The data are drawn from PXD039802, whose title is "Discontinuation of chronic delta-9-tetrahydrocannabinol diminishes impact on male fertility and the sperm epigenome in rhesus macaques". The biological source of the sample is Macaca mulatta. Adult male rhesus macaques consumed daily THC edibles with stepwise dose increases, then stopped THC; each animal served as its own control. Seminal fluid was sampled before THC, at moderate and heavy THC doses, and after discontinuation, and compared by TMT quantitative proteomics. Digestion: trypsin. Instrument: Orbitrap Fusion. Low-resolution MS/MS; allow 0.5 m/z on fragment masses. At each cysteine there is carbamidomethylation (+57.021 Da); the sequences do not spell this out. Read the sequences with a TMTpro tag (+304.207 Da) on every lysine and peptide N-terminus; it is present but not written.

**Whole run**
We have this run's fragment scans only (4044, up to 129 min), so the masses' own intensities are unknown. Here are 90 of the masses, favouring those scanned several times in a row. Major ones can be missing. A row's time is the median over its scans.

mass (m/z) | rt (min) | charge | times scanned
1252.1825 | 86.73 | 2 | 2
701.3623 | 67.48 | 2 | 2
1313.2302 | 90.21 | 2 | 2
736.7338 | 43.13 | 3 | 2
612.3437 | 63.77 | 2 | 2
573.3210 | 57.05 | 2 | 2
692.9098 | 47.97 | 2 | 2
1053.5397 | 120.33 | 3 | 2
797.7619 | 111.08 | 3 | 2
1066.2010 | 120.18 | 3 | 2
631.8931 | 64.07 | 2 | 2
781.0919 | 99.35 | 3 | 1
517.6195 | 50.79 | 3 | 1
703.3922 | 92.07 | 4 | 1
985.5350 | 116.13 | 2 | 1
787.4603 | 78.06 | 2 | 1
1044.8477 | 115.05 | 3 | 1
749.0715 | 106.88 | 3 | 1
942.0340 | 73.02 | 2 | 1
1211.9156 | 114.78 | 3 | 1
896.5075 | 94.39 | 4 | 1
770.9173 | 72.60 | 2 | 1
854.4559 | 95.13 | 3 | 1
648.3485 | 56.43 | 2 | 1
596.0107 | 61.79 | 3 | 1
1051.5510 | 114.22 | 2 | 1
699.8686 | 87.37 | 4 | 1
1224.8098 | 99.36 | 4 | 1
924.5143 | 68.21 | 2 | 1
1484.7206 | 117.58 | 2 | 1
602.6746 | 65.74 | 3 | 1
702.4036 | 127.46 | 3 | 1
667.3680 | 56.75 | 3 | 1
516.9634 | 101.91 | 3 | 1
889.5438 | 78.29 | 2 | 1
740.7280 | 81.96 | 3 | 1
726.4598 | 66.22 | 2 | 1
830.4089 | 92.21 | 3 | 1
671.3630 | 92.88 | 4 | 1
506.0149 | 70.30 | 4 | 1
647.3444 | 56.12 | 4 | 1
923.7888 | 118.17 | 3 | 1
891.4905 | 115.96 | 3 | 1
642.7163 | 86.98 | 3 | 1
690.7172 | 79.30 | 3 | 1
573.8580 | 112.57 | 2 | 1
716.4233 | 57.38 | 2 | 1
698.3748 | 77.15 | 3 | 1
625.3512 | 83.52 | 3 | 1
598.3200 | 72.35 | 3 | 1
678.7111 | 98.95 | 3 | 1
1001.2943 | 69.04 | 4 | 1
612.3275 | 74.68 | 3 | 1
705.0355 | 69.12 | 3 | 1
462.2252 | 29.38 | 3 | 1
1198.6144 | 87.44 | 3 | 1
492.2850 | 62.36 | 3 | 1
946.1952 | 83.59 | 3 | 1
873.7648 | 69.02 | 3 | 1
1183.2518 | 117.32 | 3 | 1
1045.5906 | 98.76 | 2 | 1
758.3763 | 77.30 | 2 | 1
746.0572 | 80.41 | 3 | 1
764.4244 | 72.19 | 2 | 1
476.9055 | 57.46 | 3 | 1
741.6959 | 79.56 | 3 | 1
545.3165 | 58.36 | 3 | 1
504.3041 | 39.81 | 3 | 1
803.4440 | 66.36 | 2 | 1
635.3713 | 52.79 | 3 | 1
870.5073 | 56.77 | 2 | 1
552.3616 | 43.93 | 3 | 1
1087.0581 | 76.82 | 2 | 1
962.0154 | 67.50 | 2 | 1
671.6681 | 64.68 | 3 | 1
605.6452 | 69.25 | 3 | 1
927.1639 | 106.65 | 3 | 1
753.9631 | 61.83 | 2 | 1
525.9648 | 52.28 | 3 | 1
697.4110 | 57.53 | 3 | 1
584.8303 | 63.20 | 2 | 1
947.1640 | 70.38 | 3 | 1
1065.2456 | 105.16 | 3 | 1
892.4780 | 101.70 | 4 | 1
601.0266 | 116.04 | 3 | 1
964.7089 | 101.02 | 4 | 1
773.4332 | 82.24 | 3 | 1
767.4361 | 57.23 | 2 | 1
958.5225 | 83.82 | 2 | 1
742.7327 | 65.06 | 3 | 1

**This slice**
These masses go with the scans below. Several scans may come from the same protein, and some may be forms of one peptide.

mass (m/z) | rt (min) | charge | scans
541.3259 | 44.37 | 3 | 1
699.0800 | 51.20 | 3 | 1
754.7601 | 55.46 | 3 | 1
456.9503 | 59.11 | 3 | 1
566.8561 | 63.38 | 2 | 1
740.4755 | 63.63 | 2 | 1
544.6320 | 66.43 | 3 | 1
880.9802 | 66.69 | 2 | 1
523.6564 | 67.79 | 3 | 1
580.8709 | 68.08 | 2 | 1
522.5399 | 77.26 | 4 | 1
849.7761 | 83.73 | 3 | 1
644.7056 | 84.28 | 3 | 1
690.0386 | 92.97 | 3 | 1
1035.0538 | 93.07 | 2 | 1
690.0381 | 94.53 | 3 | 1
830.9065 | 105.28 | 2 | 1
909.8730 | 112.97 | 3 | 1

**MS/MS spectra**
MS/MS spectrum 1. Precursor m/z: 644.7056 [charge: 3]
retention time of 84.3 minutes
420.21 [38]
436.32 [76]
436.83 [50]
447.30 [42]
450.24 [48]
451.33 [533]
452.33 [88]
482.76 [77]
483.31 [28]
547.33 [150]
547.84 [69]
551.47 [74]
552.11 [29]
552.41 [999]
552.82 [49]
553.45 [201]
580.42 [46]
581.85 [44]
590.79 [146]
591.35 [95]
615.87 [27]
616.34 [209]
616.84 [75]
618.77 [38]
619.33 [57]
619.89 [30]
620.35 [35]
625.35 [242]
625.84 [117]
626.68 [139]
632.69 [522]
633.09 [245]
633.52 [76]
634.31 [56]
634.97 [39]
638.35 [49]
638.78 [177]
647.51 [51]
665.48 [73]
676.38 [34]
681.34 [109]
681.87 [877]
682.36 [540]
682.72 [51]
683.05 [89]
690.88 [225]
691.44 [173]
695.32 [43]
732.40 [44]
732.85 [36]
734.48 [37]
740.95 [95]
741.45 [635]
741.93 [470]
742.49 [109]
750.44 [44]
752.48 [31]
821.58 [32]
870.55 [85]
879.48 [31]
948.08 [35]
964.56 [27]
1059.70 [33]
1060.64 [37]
Top candidate: ALGFEAAESSLTK (near certain, 99%)
Labelled peaks:
451.33 → y1
452.33 → y1 13C
552.41 → y2
590.79 → b9++
625.35 → b10-H2O++
638.78 → p-H2O+++
665.48 → y3
681.87 → b11-H2O++
690.88 → b11++
734.48 → y4-H2O
741.45 → b12++
752.48 → y4
964.56 → b7

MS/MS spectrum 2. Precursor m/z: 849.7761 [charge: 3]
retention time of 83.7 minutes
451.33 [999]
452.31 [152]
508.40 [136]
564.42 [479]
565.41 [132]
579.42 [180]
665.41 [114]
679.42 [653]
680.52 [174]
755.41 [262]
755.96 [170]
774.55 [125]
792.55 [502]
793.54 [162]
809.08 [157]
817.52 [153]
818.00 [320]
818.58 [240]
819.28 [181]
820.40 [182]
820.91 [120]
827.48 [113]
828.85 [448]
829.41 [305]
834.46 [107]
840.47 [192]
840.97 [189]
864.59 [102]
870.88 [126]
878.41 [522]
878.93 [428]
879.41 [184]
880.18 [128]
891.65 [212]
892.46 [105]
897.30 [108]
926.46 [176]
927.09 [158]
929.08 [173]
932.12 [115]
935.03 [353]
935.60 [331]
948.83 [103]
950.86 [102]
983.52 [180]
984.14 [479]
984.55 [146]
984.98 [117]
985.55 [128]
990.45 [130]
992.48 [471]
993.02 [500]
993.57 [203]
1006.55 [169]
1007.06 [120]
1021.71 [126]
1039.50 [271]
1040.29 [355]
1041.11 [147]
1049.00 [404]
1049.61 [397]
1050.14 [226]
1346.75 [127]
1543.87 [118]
Top candidate: YNSGTYNNQYM[+15.9949]VLDLK (near certain, 99%)
Labelled peaks:
451.33 → y1
452.31 → y1 13C
564.42 → y2
565.41 → y2 13C
665.41 → y8++
679.42 → y3
680.52 → y3 13C
755.41 → b10++
774.55 → y4-H2O
792.55 → y4
793.54 → y4 13C
827.48 → b5
828.85 → b11++
878.41 → b12++
891.65 → y5
892.46 → y5 13C
935.03 → b13++
983.52 → y14++ or b14-H2O++
990.45 → b6
992.48 → b14++
1040.29 → y15++ or b15-H2O++
1049.00 → b15++
1346.75 → b9

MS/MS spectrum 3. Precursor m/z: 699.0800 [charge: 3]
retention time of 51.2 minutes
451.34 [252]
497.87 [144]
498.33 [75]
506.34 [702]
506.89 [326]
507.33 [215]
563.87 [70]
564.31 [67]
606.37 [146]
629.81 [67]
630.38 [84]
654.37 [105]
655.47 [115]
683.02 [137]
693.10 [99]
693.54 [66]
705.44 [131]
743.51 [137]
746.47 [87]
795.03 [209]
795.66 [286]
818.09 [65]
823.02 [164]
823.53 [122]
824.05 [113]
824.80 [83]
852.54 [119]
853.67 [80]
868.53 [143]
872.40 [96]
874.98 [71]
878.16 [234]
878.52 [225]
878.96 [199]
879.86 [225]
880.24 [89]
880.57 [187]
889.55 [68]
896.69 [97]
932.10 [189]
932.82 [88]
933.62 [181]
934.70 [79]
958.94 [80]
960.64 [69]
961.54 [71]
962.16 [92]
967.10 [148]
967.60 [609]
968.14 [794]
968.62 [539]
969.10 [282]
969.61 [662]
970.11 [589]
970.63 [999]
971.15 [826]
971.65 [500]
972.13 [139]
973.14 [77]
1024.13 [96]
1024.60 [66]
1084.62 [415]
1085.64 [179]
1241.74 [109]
Top candidate: SDVVYTDQKK (near certain, 99%)
Labelled peaks:
451.34 → y1
506.34 → y3++
563.87 → y4++
606.37 → b3
693.10 → p-H2O+++
705.44 → b4
795.03 → y8++
823.02 → b9++
852.54 → y9++
868.53 → b5
969.61 → b6
1084.62 → b7
1085.64 → b7 13C

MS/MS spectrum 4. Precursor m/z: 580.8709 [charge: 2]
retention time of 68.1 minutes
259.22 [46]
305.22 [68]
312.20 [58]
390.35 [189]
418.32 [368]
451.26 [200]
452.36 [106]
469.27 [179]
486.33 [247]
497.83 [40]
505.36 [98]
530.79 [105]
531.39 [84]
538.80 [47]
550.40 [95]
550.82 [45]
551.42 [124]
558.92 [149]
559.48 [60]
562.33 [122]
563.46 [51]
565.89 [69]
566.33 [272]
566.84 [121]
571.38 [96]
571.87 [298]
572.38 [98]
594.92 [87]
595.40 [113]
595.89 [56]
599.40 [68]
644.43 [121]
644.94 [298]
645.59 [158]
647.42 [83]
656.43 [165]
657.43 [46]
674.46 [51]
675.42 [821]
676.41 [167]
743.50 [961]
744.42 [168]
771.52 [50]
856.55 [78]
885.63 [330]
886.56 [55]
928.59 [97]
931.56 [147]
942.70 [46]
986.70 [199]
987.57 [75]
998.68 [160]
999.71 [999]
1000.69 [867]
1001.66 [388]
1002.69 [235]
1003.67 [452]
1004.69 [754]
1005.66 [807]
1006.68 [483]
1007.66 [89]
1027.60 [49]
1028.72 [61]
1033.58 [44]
Top candidate: ISGLPITR (near certain, 99%)
Labelled peaks:
259.22 → y2-NH3
390.35 → a1
418.32 → b1
469.27 → y4-NH3
486.33 → y4
505.36 → b2
562.33 → b3
563.46 → b3 13C
571.87 → p-H2O++
599.40 → y5
647.42 → a4
656.43 → y6
675.42 → b4
676.41 → b4 13C
743.50 → y7
744.42 → y7 13C
885.63 → b6
886.56 → b6 13C
986.70 → b7
987.57 → b7 13C

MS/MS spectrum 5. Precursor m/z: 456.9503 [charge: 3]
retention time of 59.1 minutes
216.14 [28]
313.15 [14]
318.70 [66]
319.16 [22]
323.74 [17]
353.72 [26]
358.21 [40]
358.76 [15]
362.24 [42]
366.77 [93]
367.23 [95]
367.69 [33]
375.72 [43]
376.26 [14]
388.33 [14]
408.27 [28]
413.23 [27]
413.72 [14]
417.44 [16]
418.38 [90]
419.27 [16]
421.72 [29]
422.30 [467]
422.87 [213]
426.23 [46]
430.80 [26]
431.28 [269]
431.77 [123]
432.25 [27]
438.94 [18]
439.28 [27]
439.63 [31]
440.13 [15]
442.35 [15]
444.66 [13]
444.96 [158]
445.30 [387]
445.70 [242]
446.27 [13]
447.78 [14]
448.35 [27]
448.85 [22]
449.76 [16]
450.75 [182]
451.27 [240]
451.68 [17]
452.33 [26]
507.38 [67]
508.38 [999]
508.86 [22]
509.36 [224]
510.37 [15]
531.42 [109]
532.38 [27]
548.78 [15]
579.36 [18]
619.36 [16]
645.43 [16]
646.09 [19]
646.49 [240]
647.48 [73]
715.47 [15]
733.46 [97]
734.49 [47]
Top candidate: LLDSQGK (near certain, 99%)
Labelled peaks:
318.70 → y3++
362.24 → y4++
367.23 → b4++
418.38 → b1
419.27 → b1 13C
422.30 → b5-H2O++
431.28 → b5++
450.75 → b6-H2O++
508.38 → y2
531.42 → b2
532.38 → b2 13C
646.49 → b3
647.48 → b3 13C
733.46 → b4
734.49 → b4 13C

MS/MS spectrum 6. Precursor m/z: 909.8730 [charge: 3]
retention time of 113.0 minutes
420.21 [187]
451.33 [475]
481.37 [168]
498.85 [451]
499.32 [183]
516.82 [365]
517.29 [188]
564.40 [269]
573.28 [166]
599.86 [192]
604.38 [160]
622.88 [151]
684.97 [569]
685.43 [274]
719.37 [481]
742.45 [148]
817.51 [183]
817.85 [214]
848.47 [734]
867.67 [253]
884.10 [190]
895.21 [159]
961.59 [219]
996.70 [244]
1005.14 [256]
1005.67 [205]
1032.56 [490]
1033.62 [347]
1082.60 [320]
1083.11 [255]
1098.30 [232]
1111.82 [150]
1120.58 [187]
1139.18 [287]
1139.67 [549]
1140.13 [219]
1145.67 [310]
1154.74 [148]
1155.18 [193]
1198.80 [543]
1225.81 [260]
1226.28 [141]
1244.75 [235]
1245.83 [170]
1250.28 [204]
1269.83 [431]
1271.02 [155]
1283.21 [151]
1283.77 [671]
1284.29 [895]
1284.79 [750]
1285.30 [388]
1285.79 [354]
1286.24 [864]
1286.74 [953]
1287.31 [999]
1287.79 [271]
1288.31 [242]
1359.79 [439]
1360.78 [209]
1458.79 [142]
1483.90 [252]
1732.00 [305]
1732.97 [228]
Top candidate: DLADELALVDVASDKLK (near certain, 99%)
Labelled peaks:
420.21 → b1
451.33 → y1
481.37 → b6++
498.85 → y3++
516.82 → b7++
564.40 → y2
573.28 → b8++
599.86 → y5++
604.38 → b3
622.88 → b9++
684.97 → y7++
719.37 → b4
742.45 → y8++
848.47 → b5
884.10 → y11++
961.59 → b6
996.70 → y3
1005.14 → y13++
1032.56 → b7
1033.62 → b7 13C
1082.60 → b15++
1098.30 → y15++
1111.82 → y4
1139.18 → b16++
1145.67 → b8
1155.18 → y16++
1198.80 → y5
1244.75 → b9
1245.83 → b9 13C
1269.83 → y6
1271.02 → y6 13C
1359.79 → b10
1360.78 → b10 13C
1458.79 → b11
1483.90 → y8
1732.00 → b14
1732.97 → b14 13C

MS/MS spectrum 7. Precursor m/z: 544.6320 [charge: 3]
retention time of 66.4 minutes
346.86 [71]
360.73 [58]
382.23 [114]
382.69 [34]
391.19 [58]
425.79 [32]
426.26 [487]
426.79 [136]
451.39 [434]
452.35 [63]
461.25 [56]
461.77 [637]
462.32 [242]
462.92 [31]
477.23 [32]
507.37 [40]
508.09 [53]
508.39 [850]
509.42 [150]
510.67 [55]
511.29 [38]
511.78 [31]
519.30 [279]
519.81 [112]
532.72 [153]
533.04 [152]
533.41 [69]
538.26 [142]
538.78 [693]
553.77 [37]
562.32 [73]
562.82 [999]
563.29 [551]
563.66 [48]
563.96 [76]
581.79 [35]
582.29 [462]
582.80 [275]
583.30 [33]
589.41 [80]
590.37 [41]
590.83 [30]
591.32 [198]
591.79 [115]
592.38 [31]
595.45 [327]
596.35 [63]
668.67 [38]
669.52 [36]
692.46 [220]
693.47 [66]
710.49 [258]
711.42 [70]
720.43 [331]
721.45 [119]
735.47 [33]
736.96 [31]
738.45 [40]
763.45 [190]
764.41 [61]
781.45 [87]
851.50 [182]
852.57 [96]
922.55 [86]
Top candidate: VANMMADSGK (near certain, 99%)
Labelled peaks:
382.23 → y5-H2O++
426.26 → b5++
451.39 → y1
452.35 → y1 13C
461.77 → b6++
508.39 → y2
509.42 → y2 13C
519.30 → b7++
538.78 → p-H2O+++
562.82 → b8++
582.29 → b9-H2O++
589.41 → b3
590.37 → b3 13C
591.32 → b9++
595.45 → y3
596.35 → y3 13C
692.46 → y4-H2O or a4
710.49 → y4
711.42 → y4 13C
720.43 → b4
721.45 → b4 13C
763.45 → y5-H2O
764.41 → y5-H2O 13C
781.45 → y5
851.50 → b5
852.57 → b5 13C
922.55 → b6

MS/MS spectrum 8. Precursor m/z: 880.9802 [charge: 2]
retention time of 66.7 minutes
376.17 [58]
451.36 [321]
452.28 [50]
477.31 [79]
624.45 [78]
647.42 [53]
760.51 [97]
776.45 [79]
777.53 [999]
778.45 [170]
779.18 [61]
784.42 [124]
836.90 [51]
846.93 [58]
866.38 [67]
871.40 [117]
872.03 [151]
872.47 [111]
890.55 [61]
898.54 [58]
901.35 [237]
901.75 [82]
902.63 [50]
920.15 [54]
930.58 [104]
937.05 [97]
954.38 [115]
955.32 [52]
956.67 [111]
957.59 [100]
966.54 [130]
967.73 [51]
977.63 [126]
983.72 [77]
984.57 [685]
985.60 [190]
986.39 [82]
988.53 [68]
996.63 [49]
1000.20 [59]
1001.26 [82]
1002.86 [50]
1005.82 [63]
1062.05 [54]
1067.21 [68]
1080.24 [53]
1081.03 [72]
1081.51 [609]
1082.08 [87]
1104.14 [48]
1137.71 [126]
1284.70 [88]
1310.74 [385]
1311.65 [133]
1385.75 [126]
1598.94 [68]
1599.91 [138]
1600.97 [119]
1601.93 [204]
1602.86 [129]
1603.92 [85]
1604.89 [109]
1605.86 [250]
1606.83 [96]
Top candidate: ATFCSLPNDK (near certain, 99%)
Labelled peaks:
376.17 → b1
451.36 → y1
452.28 → y1 13C
477.31 → b2
624.45 → b3
760.51 → y4-NH3
777.53 → y4
778.45 → y4 13C
784.42 → b4
871.40 → b5
872.03 → p-H2O++
890.55 → y5
966.54 → b6-H2O
967.73 → b6-H2O 13C
977.63 → y6
984.57 → b6
985.60 → b6 13C
1081.51 → b7
1137.71 → y7
1284.70 → y8
1310.74 → b9
1311.65 → b9 13C
1385.75 → y9

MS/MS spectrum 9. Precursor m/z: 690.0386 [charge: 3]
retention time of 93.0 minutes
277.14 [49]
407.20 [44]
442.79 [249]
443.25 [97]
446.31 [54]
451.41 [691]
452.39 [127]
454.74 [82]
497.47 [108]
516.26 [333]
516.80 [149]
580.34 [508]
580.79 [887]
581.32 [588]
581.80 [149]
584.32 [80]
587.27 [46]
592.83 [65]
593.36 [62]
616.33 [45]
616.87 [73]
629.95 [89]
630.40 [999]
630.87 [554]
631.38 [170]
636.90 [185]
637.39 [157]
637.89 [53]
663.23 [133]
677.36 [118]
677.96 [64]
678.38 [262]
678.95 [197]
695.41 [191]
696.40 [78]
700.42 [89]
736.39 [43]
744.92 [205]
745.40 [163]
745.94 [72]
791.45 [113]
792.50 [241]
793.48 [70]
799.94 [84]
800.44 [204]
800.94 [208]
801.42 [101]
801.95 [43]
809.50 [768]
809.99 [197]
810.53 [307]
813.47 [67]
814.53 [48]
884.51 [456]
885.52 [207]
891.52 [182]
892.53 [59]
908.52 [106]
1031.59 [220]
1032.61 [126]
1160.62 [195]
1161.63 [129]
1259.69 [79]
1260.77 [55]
Top candidate: TFM[+15.9949]LAFEVNDEK (near certain, 99%)
Labelled peaks:
442.79 → b5++
451.41 → y1
452.39 → y1 13C
454.74 → y5++
516.26 → b6++
580.34 → y2
580.79 → b7++
592.83 → y7++
630.40 → b8++
677.36 → y3-H2O
678.38 → y3-NH3 or b9-H2O++
695.41 → y3
696.40 → y3 13C
700.42 → b3
744.92 → b10++
791.45 → y4-H2O
792.50 → y4-NH3
793.48 → y4-NH3 13C
800.44 → b11-H2O++
809.50 → y4
813.47 → b4
884.51 → b5
885.52 → b5 13C
891.52 → y5-NH3
892.53 → y5-NH3 13C
908.52 → y5
1031.59 → b6
1032.61 → b6 13C
1160.62 → b7
1161.63 → b7 13C
1259.69 → b8
1260.77 → b8 13C

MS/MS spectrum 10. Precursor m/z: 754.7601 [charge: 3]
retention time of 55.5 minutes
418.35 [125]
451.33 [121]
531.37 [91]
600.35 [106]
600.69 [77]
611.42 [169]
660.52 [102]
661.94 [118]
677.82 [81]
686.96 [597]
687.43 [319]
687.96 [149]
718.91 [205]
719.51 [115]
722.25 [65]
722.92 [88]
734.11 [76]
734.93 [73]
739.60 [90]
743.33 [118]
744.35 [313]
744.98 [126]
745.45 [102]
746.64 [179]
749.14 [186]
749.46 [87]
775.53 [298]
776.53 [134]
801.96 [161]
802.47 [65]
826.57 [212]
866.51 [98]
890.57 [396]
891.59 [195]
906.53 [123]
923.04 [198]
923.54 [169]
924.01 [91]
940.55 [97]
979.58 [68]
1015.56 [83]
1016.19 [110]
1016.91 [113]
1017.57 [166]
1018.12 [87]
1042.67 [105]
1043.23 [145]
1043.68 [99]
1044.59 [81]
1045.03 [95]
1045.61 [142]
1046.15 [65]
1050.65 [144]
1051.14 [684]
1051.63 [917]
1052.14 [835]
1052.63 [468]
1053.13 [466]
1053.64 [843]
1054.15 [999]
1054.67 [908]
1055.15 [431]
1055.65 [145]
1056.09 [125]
Top candidate: LIEDDKNSQCK (near certain, 99%)
Labelled peaks:
418.35 → b1
451.33 → y1
531.37 → b2
611.42 → y2
660.52 → b3
661.94 → b6++
686.96 → y6++
718.91 → b7++
739.60 → y3
744.35 → y7++
749.14 → p-H2O+++
775.53 → b4
776.53 → b4 13C
801.96 → y8++
826.57 → y4 or b9++
866.51 → y9++
890.57 → b5
891.59 → b5 13C
906.53 → b10++
923.04 → y10++
940.55 → y5

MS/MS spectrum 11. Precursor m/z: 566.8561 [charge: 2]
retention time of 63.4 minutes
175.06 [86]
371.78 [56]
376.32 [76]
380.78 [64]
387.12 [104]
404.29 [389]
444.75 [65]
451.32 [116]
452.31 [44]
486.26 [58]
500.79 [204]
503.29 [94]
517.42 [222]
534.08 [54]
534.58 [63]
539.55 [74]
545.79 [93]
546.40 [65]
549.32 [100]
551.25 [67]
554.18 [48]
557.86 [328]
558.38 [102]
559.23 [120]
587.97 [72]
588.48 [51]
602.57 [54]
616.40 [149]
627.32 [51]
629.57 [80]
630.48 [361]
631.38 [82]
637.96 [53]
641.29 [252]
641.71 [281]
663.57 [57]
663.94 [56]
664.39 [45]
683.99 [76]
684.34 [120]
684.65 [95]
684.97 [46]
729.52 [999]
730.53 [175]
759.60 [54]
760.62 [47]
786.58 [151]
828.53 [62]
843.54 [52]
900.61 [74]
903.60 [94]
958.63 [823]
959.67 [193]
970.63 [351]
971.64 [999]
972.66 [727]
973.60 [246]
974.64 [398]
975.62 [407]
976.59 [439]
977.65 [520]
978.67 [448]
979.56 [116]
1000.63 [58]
Top candidate: VLLVGGDR (near certain, 99%)
Labelled peaks:
175.06 → y1
376.32 → a1
387.12 → y4-NH3
404.29 → b1 or y4
486.26 → y5-NH3
503.29 → y5
517.42 → b2
557.86 → p-H2O++
602.57 → a3
616.40 → y6
630.48 → b3
631.38 → b3 13C
729.52 → y7 or b4
786.58 → b5
843.54 → b6
958.63 → b7
959.67 → b7 13C

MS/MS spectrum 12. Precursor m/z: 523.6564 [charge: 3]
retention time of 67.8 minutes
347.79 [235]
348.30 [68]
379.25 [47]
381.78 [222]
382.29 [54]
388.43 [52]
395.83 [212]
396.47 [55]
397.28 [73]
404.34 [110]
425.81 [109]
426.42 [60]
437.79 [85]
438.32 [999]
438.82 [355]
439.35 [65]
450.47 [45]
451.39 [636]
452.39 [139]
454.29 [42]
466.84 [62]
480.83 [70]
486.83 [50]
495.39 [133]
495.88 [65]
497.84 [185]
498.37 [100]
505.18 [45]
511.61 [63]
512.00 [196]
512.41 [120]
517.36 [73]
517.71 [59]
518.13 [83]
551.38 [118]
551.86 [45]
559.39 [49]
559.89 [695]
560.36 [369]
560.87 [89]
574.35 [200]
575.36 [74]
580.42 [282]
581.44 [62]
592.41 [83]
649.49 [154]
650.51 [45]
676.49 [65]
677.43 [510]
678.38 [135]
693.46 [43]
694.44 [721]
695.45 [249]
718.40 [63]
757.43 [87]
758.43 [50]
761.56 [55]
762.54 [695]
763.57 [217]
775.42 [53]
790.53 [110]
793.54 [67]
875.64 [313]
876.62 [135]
Top candidate: SSIGLINEK (near certain, 99%)
Labelled peaks:
347.79 → y3++
381.78 → b5++
404.34 → y4++
438.32 → b6++
451.39 → y1
452.39 → y1 13C
495.39 → b7++
559.89 → b8++
574.35 → b3-H2O
575.36 → b3-H2O 13C
580.42 → y2
581.44 → y2 13C
592.41 → b3
649.49 → b4
650.51 → b4 13C
676.49 → y3-H2O
677.43 → y3-NH3
678.38 → y3-NH3 13C
694.44 → y3
695.45 → y3 13C
762.54 → b5
763.57 → b5 13C
790.53 → y4-NH3
875.64 → b6
876.62 → b6 13C

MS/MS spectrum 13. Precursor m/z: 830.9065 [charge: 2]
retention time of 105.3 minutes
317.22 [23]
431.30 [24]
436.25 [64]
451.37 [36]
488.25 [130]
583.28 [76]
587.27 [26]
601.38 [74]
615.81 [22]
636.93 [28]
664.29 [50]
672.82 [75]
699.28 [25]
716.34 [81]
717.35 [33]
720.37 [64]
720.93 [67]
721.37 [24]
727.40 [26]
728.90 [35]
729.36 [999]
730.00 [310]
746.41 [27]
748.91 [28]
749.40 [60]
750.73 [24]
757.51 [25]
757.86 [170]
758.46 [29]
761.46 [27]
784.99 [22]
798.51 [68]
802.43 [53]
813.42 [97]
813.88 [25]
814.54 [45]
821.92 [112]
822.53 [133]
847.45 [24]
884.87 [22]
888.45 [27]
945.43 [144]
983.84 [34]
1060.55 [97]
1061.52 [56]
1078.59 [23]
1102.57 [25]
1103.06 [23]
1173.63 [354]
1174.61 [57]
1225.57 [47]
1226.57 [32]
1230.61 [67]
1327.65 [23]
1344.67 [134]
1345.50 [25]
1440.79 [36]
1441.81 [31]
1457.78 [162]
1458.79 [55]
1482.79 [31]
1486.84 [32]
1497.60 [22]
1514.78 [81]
Top candidate: MFGSSMDLGNLGQ (near certain, 99%)
Labelled peaks:
317.22 → y3
431.30 → y4
436.25 → b1
488.25 → y5
601.38 → y6
716.34 → y7
717.35 → y7 13C
727.40 → b4
821.92 → p-H2O++
847.45 → y8
945.43 → b6
1060.55 → b7
1078.59 → y11
1173.63 → b8
1174.61 → b8 13C
1225.57 → y12
1226.57 → y12 13C
1230.61 → b9
1327.65 → b10-NH3
1344.67 → b10
1345.50 → b10 13C
1440.79 → b11-NH3
1441.81 → b11-NH3 13C
1457.78 → b11
1458.79 → b11 13C
1514.78 → b12

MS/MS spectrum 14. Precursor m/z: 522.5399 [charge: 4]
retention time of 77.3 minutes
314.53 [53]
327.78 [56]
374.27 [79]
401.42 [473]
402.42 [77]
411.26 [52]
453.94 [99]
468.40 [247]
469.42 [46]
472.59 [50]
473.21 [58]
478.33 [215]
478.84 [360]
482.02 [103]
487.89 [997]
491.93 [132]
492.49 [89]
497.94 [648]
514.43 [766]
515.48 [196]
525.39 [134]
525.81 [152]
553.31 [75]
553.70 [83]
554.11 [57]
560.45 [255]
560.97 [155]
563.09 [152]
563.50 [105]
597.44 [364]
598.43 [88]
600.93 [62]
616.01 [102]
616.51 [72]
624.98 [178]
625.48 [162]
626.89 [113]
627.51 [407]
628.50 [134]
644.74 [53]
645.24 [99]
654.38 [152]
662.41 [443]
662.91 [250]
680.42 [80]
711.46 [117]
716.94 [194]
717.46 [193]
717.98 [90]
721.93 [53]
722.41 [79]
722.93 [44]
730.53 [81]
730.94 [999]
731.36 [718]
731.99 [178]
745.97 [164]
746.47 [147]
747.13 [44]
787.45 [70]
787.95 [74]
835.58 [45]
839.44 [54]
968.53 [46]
Top candidate: YEGGQEHFAHLLILR (near certain, 99%)
Labelled peaks:
401.42 → y3
402.42 → y3 13C
468.40 → b1
469.42 → b1 13C
478.84 → y12+++
487.89 → b10+++
491.93 → y8++
497.94 → y13+++
514.43 → y4
515.48 → y4 13C
553.31 → b7++
560.45 → y9++
597.44 → b2
598.43 → b2 13C
624.98 → y10++
626.89 → b8++
627.51 → y5
628.50 → y5 13C
654.38 → b3
662.41 → b9++
711.46 → b4
717.46 → y12++
721.93 → b10-H2O++
730.94 → b10++
745.97 → y13++
787.45 → b11++
835.58 → y7
839.44 → b5
968.53 → b6

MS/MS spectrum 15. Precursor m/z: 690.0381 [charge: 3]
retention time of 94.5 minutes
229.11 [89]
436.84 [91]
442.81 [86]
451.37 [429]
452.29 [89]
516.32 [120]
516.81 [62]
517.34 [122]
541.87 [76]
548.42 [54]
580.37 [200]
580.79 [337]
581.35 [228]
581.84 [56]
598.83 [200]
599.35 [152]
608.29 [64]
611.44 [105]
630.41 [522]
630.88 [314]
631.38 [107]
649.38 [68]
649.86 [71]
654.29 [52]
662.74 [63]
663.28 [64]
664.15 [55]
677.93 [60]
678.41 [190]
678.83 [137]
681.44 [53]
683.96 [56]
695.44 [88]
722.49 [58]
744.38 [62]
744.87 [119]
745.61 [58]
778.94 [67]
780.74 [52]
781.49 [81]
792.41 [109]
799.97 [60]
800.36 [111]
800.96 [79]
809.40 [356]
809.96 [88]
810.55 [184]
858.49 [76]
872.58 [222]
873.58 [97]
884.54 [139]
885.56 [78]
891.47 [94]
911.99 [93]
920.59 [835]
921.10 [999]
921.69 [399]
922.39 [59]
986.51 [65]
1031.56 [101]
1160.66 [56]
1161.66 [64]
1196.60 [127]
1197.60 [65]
The same precursor as scan 9, but 2 min later. Recurring here: scan 9's b6++, b7, b7++, b8++, b10++, y1, y2 and y3.
Top candidate: TFM[+15.9949]LAFEVNDEK (very likely, 90%)
Labelled peaks:
442.81 → b5++
451.37 → y1
452.29 → y1 13C
516.32 → b6++
580.37 → y2
580.79 → b7++
630.41 → b8++
678.41 → y3-NH3 or b9-H2O++
695.44 → y3
744.87 → b10++
792.41 → y4-NH3
800.36 → b11-H2O++
809.40 → y4 or b11++
884.54 → b5
885.56 → b5 13C
891.47 → y5-NH3
1031.56 → b6
1160.66 → b7

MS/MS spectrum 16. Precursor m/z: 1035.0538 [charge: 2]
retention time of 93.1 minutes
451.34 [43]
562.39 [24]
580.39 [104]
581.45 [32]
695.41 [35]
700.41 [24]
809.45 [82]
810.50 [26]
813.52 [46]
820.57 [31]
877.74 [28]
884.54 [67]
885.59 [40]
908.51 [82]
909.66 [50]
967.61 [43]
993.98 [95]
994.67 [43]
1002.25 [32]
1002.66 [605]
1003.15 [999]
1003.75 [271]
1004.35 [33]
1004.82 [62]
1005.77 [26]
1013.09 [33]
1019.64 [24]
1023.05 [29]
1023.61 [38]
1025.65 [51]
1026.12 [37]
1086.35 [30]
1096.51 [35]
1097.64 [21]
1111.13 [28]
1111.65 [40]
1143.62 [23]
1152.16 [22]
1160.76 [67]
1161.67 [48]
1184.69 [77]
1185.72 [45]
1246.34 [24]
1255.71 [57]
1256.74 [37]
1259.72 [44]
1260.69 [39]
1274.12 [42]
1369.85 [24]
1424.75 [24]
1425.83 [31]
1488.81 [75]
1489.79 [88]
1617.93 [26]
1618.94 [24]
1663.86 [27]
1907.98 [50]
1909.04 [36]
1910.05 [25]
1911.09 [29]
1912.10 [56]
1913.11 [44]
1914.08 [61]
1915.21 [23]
Top candidate: TFM[+15.9949]LAFEVNDEK isolated at M+1 (near certain, 99%)
Labelled peaks:
451.34 → y1
562.39 → y2-H2O
580.39 → y2
581.45 → y2 13C
695.41 → y3
700.41 → b3
809.45 → y4
810.50 → y4 13C
813.52 → b4
884.54 → b5
885.59 → b5 13C
908.51 → y5
909.66 → y5 13C
1019.64 → y6-H2O
1025.65 → p-H2O++
1160.76 → b7
1161.67 → b7 13C
1184.69 → y7
1185.72 → y7 13C
1255.71 → y8
1256.74 → y8 13C
1259.72 → b8
1260.69 → b8 13C
1488.81 → b10
1617.93 → b11
1618.94 → b11 13C

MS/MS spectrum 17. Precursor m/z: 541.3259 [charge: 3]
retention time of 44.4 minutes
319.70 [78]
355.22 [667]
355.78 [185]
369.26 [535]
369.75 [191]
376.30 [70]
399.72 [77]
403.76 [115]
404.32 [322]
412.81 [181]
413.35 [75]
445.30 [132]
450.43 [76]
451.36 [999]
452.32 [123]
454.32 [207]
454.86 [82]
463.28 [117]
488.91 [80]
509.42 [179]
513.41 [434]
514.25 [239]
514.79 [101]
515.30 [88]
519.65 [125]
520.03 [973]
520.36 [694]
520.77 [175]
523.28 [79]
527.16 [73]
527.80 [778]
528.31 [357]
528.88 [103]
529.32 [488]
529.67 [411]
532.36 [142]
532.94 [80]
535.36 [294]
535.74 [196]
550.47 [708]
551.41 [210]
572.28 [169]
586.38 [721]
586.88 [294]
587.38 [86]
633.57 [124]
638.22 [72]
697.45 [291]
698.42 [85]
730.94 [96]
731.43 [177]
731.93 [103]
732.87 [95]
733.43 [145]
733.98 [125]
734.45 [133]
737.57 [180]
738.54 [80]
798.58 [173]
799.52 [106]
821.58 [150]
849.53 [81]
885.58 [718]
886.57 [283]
Top candidate: VHPVSTM[+15.9949]VK (near certain, 99%)
Labelled peaks:
319.70 → b3++
369.26 → b4++
376.30 → a1
399.72 → y4++
404.32 → b1
412.81 → b5++
451.36 → y1
452.32 → y1 13C
463.28 → b6++
513.41 → a2
523.28 → b2-H2O
527.80 → b7-H2O++
532.36 → y2-H2O or y7-H2O++
535.36 → p-H2O+++
550.47 → y2
551.41 → y2 13C
586.38 → b8++
697.45 → y3
698.42 → y3 13C
737.57 → b4
738.54 → b4 13C
798.58 → y4
799.52 → y4 13C
885.58 → y5
886.57 → y5 13C

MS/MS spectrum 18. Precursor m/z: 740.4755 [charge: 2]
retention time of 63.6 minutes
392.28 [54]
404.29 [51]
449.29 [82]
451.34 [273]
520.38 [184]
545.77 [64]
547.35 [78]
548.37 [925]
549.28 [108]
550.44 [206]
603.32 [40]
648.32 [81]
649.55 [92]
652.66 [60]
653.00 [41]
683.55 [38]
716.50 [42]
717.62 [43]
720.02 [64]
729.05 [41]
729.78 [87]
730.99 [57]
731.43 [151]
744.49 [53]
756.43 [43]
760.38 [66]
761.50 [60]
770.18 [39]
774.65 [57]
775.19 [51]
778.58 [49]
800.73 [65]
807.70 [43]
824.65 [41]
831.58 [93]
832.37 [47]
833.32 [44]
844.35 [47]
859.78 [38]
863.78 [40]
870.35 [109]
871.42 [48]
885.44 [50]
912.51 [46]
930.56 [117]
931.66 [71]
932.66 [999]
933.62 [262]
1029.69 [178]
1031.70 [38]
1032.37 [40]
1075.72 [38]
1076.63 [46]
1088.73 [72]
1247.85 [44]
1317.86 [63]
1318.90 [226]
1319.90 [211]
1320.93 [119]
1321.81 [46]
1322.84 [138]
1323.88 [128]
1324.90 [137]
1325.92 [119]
Top candidate: SGVPVSVVK (near certain, 99%)
Labelled peaks:
392.28 → b1
449.29 → b2
451.34 → y1
520.38 → a3
548.37 → b3
549.28 → b3 13C
550.44 → y2
649.55 → y3
716.50 → a5
731.43 → p-H2O++
744.49 → b5
831.58 → b6
912.51 → b7-H2O
930.56 → b7
931.66 → b7 13C
932.66 → y6
933.62 → y6 13C
1029.69 → b8
1031.70 → y7
1088.73 → y8

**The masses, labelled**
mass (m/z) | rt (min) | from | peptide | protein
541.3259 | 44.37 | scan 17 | VHPVSTM[+15.9949]VK | LDHC
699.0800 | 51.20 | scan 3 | SDVVYTDQKK | ORM1
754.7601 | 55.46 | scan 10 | LIEDDKNSQCK | LDHC
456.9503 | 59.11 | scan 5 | LLDSQGK | BPIFB1
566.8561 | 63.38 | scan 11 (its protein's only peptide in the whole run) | VLLVGGDR | SEMA5A (rests on one peptide)
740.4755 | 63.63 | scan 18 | SGVPVSVVK | BPIFB1
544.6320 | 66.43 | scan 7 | VANMMADSGK | PLBD1
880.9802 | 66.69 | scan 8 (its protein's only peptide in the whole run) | ATFCSLPNDK | WFDC2 (rests on one peptide)
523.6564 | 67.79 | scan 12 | SSIGLINEK | BPIFB1
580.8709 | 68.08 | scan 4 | ISGLPITR | LDHC
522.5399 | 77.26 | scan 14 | YEGGQEHFAHLLILR | ORM1
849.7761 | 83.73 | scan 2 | YNSGTYNNQYM[+15.9949]VLDLK | PLBD1
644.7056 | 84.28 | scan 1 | ALGFEAAESSLTK | BPIFB1
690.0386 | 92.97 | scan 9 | TFM[+15.9949]LAFEVNDEK | ORM1
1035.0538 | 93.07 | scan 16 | TFM[+15.9949]LAFEVNDEK isolated at M+1 | ORM1
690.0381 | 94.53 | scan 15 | TFM[+15.9949]LAFEVNDEK | ORM1
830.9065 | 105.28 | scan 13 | MFGSSMDLGNLGQ | PRKAR2A
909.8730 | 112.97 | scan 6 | DLADELALVDVASDKLK | LDHC

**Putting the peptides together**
- Scans 1, 5, 12 and 18: 4 peptides of BPI fold-containing family B member 1 (BPIFB1, A0A5F8A3R2). These scans cover residues 299-305, 366-374 and 491-512 of its 531 residues.
- Scans 2 and 7: 2 peptides of Phospholipase B-like (PLBD1, F6TC57). These scans cover residues 328-337 and 346-361 of its 553 residues.
- Scans 3, 9, 14, 15 and 16: 3 peptides of Alpha-1-acid glycoprotein (ORM1, F7H7G9). These scans cover residues 109-123, 127-138 and 171-180 of its 205 residues.
- Scans 4, 6, 10 and 17: 4 peptides of L-lactate dehydrogenase (LDHC, F6R1L3). These scans cover residues 30-40, 61-77, 168-175 and 288-296 of its 343 residues.